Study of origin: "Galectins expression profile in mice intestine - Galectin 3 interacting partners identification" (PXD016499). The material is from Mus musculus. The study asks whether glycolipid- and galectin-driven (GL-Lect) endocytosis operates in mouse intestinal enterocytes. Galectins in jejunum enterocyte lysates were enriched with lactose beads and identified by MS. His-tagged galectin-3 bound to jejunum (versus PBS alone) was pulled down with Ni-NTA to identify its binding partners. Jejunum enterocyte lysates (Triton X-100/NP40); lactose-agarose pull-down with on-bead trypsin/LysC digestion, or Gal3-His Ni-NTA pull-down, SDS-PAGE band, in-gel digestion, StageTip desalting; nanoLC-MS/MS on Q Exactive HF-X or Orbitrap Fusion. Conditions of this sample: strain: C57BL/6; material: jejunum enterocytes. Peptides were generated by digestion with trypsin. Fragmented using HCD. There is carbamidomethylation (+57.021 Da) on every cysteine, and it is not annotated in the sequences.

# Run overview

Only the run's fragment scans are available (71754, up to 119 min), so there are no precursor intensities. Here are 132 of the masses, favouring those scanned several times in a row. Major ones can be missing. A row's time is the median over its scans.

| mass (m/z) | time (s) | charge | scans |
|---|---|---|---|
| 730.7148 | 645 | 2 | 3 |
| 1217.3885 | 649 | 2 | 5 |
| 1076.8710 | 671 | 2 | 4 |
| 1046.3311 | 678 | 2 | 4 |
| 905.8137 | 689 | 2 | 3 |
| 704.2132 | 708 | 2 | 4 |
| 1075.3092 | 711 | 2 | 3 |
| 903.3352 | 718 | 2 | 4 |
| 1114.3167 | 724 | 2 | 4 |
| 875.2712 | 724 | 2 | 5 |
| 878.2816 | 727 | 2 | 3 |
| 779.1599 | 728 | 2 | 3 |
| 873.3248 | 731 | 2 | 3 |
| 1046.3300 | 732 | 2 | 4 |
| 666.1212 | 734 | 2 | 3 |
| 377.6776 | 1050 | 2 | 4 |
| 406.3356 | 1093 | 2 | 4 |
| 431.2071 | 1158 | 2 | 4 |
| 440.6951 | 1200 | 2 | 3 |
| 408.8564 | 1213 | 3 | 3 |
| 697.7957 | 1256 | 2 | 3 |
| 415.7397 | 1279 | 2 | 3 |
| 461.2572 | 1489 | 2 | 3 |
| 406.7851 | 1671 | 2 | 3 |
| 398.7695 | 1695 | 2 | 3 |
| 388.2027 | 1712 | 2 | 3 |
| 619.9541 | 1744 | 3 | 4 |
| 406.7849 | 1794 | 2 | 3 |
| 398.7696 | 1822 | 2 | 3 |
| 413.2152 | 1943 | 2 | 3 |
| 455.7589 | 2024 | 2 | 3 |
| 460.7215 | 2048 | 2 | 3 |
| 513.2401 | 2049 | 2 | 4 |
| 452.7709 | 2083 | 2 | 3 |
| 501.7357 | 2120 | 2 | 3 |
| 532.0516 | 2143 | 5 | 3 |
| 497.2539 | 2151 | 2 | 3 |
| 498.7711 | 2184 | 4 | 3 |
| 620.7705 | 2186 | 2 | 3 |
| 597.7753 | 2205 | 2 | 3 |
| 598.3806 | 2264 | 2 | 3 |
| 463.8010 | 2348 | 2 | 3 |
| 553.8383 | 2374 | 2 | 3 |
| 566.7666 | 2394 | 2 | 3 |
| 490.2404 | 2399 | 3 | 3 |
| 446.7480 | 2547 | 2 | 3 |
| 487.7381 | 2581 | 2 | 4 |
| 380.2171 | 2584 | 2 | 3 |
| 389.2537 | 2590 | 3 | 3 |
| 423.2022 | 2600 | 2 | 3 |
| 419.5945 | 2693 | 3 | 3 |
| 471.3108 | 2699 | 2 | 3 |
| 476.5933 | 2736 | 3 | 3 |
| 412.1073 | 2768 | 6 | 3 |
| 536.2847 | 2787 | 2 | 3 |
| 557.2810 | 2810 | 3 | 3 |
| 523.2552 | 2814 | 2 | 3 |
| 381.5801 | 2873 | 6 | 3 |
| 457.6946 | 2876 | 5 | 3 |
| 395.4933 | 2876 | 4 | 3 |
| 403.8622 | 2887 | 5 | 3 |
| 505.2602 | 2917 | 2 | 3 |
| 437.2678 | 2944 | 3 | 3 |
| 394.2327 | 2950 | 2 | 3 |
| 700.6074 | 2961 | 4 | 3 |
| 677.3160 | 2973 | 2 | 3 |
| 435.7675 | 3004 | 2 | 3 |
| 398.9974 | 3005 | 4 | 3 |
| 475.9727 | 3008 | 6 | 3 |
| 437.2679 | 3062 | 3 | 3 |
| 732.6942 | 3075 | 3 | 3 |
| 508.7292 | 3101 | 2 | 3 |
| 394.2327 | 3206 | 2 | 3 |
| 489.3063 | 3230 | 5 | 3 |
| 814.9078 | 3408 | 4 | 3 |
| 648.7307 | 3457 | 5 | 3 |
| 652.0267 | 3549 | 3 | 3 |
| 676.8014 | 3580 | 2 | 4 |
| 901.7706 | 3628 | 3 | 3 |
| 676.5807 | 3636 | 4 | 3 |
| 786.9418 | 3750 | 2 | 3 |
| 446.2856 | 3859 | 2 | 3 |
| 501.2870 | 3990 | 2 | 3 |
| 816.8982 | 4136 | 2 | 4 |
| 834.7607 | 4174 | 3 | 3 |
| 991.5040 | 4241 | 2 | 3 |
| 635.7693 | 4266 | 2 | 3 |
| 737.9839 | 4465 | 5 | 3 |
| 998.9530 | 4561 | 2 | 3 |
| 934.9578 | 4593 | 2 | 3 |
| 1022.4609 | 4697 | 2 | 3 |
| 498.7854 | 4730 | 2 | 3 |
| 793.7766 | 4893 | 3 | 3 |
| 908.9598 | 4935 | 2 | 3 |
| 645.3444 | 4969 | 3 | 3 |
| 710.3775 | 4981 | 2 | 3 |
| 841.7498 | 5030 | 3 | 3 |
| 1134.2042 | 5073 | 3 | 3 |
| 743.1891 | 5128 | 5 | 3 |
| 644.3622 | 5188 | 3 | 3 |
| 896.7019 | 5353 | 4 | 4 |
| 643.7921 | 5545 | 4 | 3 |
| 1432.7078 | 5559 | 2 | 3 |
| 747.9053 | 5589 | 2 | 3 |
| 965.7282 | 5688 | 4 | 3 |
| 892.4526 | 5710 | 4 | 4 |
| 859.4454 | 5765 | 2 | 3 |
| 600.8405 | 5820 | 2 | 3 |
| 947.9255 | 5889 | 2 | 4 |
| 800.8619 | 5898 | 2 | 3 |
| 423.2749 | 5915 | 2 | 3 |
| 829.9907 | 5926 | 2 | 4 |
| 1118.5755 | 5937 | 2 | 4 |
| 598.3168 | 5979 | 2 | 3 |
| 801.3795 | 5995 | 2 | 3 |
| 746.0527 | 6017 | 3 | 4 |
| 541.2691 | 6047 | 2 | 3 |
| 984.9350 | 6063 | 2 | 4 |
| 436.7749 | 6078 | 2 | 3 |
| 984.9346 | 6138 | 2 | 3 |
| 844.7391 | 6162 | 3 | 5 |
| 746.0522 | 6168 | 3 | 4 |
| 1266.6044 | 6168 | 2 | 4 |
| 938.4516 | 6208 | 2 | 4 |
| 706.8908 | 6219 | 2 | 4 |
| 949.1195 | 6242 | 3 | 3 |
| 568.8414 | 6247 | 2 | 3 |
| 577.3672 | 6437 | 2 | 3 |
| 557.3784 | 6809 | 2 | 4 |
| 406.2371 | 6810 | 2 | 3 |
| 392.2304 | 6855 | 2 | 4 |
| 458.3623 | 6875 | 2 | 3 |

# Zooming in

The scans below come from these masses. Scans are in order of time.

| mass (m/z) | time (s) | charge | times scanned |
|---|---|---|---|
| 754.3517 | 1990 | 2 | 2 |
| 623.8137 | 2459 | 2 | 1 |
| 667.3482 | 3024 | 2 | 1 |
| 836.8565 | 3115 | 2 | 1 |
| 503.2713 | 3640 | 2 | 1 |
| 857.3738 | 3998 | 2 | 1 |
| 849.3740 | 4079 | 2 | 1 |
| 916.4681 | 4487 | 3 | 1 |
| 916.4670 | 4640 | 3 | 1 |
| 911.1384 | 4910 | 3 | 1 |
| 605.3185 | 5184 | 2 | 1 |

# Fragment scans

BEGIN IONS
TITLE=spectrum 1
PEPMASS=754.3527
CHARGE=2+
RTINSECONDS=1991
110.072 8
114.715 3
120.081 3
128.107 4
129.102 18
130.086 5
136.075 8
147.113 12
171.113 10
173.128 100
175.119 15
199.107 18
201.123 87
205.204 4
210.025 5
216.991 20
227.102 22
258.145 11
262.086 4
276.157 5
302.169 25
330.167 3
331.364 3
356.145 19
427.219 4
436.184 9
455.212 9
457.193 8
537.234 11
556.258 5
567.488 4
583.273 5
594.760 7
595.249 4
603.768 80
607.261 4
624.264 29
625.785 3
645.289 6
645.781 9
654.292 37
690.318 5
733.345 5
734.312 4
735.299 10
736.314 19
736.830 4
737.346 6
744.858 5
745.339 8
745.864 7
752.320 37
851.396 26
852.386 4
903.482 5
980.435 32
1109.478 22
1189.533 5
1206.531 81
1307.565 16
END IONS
Hits: {"TVTPEEVQSTCEK": "99%"}
Explained peaks: y1 +K (147.11), y2 +E (276.16), y3 +C (436.18), y4 +T (537.23), y5 +S (624.26), y6 +Q (752.32), y7 +V (851.40), y8 +E (980.44), y9 +E (1109.48), y10 +P (1206.53), y10++ (603.77), y11 +T (1307.57), y11++ (654.29), b2 +TV (201.12), b3 +T (302.17), y1-H2O (129.10), y1-NH3 (130.09), y2-H2O (258.15), y6-H2O (734.31), y6-NH3 (735.30), y10-H2O++ (594.76), y11-H2O++ (645.29), y11-NH3++ (645.78), a2 (173.13), p-H2O++ (745.34), TP-CO internal (171.11), TP internal (199.11), PE internal (227.10), TC internal (262.09), PEE internal (356.15), VTPE internal (427.22), PEEV internal (455.21), TPEE internal (457.19), PEEVQ internal (583.27)

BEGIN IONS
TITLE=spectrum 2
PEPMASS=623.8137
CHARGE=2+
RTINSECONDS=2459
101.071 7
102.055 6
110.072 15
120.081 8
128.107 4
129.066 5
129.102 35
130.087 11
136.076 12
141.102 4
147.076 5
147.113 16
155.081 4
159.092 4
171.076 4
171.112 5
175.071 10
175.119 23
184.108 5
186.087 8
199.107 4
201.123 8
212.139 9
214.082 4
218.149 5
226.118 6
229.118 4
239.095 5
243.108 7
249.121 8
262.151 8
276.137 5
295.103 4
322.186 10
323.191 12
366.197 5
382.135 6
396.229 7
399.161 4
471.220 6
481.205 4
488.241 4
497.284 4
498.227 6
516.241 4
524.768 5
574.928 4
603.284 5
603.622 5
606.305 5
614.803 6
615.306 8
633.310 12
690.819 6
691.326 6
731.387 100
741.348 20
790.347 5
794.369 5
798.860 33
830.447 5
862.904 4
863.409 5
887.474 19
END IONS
Hits: {"SSGQGVPQMISR": "99%"}
Explained peaks: y1 +R (175.12), y2 +S (262.15), y6 (731.39), y6++ (366.20), y7 +V (830.45), y8 +G (887.47), b2 +SS (175.07), b6 (516.24), b8 +PQ (741.35), b3-H2O (214.08), b5-H2O (399.16), b6-H2O (498.23), a2 (147.08), p-H2O++ (614.80), p-NH3++ (615.31), GQG internal (243.11), Q immonium (101.07)

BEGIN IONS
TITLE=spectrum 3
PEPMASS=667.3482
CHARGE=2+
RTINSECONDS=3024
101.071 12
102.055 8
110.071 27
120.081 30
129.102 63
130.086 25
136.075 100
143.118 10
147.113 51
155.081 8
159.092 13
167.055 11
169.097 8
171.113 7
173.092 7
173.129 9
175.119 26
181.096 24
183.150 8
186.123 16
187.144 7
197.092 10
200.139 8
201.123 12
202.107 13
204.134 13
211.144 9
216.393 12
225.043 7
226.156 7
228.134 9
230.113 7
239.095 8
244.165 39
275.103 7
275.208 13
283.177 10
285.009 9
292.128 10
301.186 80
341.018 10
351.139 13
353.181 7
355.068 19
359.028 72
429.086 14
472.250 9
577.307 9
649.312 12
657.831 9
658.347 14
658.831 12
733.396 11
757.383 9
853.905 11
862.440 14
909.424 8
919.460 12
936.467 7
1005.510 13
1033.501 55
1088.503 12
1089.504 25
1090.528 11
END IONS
Hits: {"RGDIIGVEGNPGK and a sodium ion in place of a proton (+21.982 Da), position not fixed by the fragments": "90%"}
Explained peaks: y1 +K (147.11), y2 +G (204.13), y3 +P (301.19), y5 +GN (472.25), y8 +GVE (757.38), b3 +RGD(na) (351.14), b5 +II (577.31), b7 +GV (733.40), b8 +E (862.44), b9 +G (919.46), b10 +N (1033.50), y1-H2O (129.10), y1-NH3 (130.09), y2-H2O (186.12), y3-H2O (283.18), a10 (1005.51), p-NH3++ (658.83), E immonium (102.06)

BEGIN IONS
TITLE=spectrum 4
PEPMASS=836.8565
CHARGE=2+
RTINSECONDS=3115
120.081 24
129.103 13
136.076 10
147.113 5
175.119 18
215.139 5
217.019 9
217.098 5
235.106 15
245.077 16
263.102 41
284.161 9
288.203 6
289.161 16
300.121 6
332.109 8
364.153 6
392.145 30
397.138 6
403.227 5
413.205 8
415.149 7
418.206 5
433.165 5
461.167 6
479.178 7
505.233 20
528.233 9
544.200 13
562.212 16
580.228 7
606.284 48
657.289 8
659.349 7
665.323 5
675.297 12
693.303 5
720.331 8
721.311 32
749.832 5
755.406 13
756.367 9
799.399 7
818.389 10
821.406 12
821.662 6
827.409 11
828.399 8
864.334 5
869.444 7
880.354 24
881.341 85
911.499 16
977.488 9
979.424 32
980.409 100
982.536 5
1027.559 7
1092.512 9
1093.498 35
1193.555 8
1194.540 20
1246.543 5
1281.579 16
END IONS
Hits: {"FDESTIVCN(deam)TSEGGR": "99%"}
Explained peaks: y1 +R (175.12), y3 +GG (289.16), y4 +E (418.21), y5 +S (505.23), y6 +T (606.28), y7 +N(deam) (721.31), y8 +C (881.34), y9 +V (980.41), y10 +I (1093.50), y11 +T (1194.54), y12 +S (1281.58), b2 +FD (263.10), b3 +E (392.15), b4 +S (479.18), b5 +T (580.23), b6 +I (693.30), b4-H2O (461.17), b5-H2O (562.21), b6-H2O (675.30), a2 (235.11), a3 (364.15), TI internal (215.14), DE internal (245.08), DES internal (332.11), F immonium (120.08)

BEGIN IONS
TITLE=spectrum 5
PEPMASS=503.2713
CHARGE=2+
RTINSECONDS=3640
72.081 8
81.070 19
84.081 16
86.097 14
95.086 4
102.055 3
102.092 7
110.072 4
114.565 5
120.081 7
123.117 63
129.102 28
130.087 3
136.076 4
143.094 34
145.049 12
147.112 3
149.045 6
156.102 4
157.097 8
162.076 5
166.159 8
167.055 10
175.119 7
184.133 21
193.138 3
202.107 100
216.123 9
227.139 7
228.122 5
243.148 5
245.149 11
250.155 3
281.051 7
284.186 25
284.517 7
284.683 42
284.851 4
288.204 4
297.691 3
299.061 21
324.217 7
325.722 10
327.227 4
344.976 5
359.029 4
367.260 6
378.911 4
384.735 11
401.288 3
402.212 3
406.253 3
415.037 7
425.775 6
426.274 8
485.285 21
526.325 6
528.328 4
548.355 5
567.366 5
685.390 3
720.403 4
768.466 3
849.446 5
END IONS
Hits: {"GVEGDFLIR": "90%"}
Explained peaks: y1 +R (175.12), y2 +I (288.20), y3 +L (401.29), y4 +F (548.36), y6 +GD (720.40), y7 +E (849.45), b2 +GV (157.10), a2 (129.10), V immonium (72.08), L/I immonium (86.10), E immonium (102.06), F immonium (120.08)

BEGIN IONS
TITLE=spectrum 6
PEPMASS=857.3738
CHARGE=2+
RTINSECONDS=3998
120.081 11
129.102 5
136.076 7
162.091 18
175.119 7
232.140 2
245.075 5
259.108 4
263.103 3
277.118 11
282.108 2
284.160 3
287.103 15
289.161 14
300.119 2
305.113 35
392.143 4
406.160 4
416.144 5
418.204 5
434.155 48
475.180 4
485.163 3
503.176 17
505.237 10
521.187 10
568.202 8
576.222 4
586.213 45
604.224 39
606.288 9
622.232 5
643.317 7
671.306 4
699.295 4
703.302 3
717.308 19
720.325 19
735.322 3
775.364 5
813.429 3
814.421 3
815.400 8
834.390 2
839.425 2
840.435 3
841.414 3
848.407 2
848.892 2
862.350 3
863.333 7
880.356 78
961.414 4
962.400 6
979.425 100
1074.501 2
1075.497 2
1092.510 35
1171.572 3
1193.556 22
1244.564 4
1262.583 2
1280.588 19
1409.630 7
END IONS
Compared with scan 4, the neutral mass is about 41.03 Da heavier. Shared peaks include that scan's y1, y3, y4, y5 and y6.
Hits: {"(ac)-FDESTIVCNTSEGGR": "85%"}
Explained peaks: y1 +R (175.12), y2 +G (232.14), y3 +G (289.16), y4 +E (418.20), y5 +S (505.24), y6 +T (606.29), y7 +N (720.33), y8 +C (880.36), y9 +V (979.43), y10 +I (1092.51), y11 +T (1193.56), y12 +S (1280.59), y13 +E (1409.63), b2 +(ac)-FD (305.11), b3 +E (434.16), b4 +S (521.19), b5 +T (622.23), b6 +I (735.32), b7 +V (834.39), y7-NH3 (703.30), y8-H2O (862.35), y8-NH3 (863.33), y9-H2O (961.41), y9-NH3 (962.40), y10-H2O (1074.50), y12-H2O (1262.58), b2-H2O (287.10), b3-H2O (416.14), b4-H2O (503.18), b5-H2O (604.22), b6-H2O (717.31), a1 (162.09), a2 (277.12), a3 (406.16), DE internal (245.08), F immonium (120.08), y10-H2O M+1 (1075.50)

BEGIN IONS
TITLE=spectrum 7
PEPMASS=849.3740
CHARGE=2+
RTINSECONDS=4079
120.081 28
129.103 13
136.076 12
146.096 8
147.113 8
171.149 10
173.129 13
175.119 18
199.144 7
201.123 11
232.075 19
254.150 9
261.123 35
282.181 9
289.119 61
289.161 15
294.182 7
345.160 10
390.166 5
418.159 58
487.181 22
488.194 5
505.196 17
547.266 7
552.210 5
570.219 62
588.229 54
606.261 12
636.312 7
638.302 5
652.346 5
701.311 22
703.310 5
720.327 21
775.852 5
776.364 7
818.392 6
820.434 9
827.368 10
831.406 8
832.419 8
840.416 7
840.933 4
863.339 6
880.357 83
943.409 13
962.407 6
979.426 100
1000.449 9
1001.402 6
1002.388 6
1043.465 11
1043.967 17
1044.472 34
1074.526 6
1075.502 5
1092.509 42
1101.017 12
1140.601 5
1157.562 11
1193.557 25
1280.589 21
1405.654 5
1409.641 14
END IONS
Compared with scan 6, this peptide measures about 16.00 Da lighter. Recurring here: that scan's y3, y7, y8, y9, y10, y11, y12 and y13. Moved by the same mass: that scan's b2 to 289.12, b3 to 418.16, b4 to 505.20, b7 to 818.39.
Hits: {"(+26)-FDESTIVCNTSEGGR": "85%"}
Explained peaks: y1 +R (175.12), y3 +GG (289.16), y7 (720.33), y8 +C (880.36), y9 +V (979.43), y10 +I (1092.51), y11 +T (1193.56), y12 +S (1280.59), y13 +E (1409.64), b2 +(+26)-FD (289.12), b3 +E (418.16), b4 +S (505.20), b7 +TIV (818.39), y8-NH3 (863.34), y9-NH3 (962.41), b4-H2O (487.18), b5-H2O (588.23), b6-H2O (701.31), a1 (146.10), a2 (261.12), a3 (390.17), F immonium (120.08)

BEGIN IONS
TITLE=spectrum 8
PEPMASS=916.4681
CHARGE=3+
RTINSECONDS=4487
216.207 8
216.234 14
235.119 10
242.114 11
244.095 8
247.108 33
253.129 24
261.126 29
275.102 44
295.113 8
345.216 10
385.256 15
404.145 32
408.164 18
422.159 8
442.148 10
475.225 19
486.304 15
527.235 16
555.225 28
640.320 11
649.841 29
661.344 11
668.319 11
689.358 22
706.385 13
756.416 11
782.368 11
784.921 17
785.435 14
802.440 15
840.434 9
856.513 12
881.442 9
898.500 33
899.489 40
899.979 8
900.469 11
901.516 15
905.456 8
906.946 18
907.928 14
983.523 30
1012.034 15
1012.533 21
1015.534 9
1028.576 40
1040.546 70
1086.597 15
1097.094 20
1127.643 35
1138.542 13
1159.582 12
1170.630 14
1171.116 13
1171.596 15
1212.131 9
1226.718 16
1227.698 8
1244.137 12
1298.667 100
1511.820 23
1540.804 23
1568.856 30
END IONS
Hits: {"IM(ox)M(ox)FIGGPATQGPGMVVGDELKTPIR": "99%"}
Explained peaks: y3 +PIR (385.26), y4 +T (486.30), y7 +ELK (856.51), y9 +GD (1028.58), y10 +V (1127.64), y11 +V (1226.72), y14 +PGM (1511.82), y14++ (756.42), y15 +G (1568.86), y15++ (784.92), y17++ +TQ (899.49), y19++ +PA (983.52), y20++ +G (1012.03), y21++ +G (1040.55), y22++ +I (1097.09), y23++ +F (1170.63), y24++ +M(ox) (1244.14), b2 +IM(ox) (261.13), b3 +M(ox) (408.16), b4 +F (555.23), b5 +I (668.32), b7 +GG (782.37), y16-NH3++ (840.43), a4 (527.24), a5 (640.32), M(ox)F internal (295.11), M(ox)M(ox)F internal (442.15), y20++ M+1 (1012.53)

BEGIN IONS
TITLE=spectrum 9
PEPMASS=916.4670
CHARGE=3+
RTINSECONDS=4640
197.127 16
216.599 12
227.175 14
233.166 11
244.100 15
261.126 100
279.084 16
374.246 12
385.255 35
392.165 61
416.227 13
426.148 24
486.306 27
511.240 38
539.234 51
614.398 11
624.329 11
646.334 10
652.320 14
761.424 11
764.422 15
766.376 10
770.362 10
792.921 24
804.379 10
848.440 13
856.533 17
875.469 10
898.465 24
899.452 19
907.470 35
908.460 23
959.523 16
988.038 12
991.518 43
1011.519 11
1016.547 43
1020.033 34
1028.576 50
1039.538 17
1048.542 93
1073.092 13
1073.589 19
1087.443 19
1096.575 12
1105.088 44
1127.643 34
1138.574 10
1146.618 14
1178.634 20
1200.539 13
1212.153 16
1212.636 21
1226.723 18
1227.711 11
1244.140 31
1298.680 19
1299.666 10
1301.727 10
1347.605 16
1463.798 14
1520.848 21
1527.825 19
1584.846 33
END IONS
Same precursor as scan 8, but 3 min later. A modification may sit on another residue here, which would move the fragments between the two sites. Recurring here: that scan's b2, y3, y4, y7, y9, y10, y11 and y24++.
Hits: {"IM(ox)MFIGGPATQGPGM(ox)VVGDELKTPIR": "99%"}
Explained peaks: y3 +PIR (385.26), y4 +T (486.31), y5 +K (614.40), y7 +EL (856.53), y9 +GD (1028.58), y10 +V (1127.64), y11 +V (1226.72), y14 +PGM(ox) (1527.83), y14++ (764.42), y15 +G (1584.85), y15++ (792.92), y17++ +TQ (907.47), y19++ +PA (991.52), y20++ +G (1020.03), y21++ +G (1048.54), y22++ +I (1105.09), y23++ +F (1178.63), y24++ +M (1244.14), b2 +IM(ox) (261.13), b3 +M (392.17), b4 +F (539.23), b5 +I (652.32), b7 +GG (766.38), y15-CH4SO (1520.85), y16-NH3++ (848.44), y17-H2O++ (898.47), y19-CH4SO++ (959.52), y20-CH4SO++ (988.04), y20-NH3++ (1011.52), y21-CH4SO++ (1016.55), y21-H2O++ (1039.54), y22-CH4SO++ (1073.09), y22-NH3++ (1096.58), y23-CH4SO++ (1146.62), b2-CH4SO (197.13), a4 (511.24), a5 (624.33), M(ox)M internal (279.08), M(ox)MF internal (426.15), y22-CH4SO++ M+1 (1073.59)

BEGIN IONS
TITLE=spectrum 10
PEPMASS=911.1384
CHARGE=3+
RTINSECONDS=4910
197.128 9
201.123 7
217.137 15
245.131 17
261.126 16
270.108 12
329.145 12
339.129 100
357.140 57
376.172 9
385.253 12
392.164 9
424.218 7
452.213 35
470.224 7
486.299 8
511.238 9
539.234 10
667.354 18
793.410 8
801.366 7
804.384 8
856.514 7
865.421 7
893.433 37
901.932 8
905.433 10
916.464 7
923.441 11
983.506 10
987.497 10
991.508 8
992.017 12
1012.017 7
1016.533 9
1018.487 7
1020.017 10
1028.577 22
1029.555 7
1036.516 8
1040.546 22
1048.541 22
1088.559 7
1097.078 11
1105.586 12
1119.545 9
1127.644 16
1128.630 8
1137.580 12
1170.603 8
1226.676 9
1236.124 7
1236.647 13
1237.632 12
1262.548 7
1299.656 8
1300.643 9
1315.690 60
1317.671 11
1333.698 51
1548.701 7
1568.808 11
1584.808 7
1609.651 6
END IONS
Compared with scan 9, this peptide measures about 15.99 Da lighter. The peaks in common include that scan's b2, b3, b4, y3, y4, y7, y9 and y10. Shifted by that mass, divided by the ion's charge: that scan's y19++ to 983.51, y21++ to 1040.55, y22++ to 1097.08, y24++ to 1236.12.
Hits: {"IM(ox)MFIGGPATQGPGMVVGDELKTPIR": "55%", "IMM(ox)FIGGPATQGPGMVVGDELKTPIR": "30%"}
Explained peaks for the first candidate: y3 +PIR (385.25), y4 +T (486.30), y7 +ELK (856.51), y9 +GD (1028.58), y10 +V (1127.64), y11 +V (1226.68), y15 (1568.81), y19++ (983.51), y20++ +G (1012.02), y21++ +G (1040.55), y22++ +I (1097.08), y23++ +F (1170.60), y24++ +M (1236.12), b2 +IM(ox) (261.13), b3 +M (392.16), b4 +F (539.23), y22-NH3++ (1088.56), y25-H2O++ (1300.64), b2-CH4SO (197.13), a4 (511.24)

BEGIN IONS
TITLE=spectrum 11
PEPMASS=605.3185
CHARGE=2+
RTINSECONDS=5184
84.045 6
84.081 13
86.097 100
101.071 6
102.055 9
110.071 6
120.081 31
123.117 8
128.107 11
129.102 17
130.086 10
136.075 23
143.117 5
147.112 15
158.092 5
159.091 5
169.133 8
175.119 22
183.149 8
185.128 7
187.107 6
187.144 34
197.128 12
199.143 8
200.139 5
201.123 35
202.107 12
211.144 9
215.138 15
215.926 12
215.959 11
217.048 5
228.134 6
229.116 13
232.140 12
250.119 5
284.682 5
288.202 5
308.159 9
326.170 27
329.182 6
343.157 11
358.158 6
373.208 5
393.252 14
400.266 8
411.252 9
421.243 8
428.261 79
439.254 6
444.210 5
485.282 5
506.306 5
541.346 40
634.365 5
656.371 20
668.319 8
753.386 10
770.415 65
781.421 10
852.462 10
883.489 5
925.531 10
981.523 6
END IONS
Hits: {"DLEAFQFALR": "99%"}
Explained peaks: y1 +R (175.12), y2 +L (288.20), y4 +FA (506.31), y5 +Q (634.37), y6 +F (781.42), y7 +A (852.46), y8 +E (981.52), b2 +DL (229.12), b3 +E (358.16), y1-NH3 (158.09), a2 (201.12), E-H2O immonium (84.05), L/I immonium (86.10), Q immonium (101.07), E immonium (102.06), F immonium (120.08)

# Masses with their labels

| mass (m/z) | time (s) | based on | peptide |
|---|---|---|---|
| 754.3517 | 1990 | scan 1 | TVTPEEVQSTCEK |
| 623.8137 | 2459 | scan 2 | SSGQGVPQMISR |
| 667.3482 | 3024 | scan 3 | RGDIIGVEGNPGK plus a sodium ion in place of a proton (+21.982 Da), site not determined |
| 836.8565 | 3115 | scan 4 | FDESTIVCN(deam)TSEGGR |
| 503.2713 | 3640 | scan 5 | GVEGDFLIR |
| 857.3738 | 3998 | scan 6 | (ac)-FDESTIVCNTSEGGR |
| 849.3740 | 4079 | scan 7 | (+26)-FDESTIVCNTSEGGR |
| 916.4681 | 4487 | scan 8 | IM(ox)M(ox)FIGGPATQGPGMVVGDELKTPIR |
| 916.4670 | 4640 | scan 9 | IM(ox)MFIGGPATQGPGM(ox)VVGDELKTPIR |
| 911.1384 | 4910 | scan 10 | IM(ox)MFIGGPATQGPGMVVGDELKTPIR (site uncertain) |
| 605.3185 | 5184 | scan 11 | DLEAFQFALR |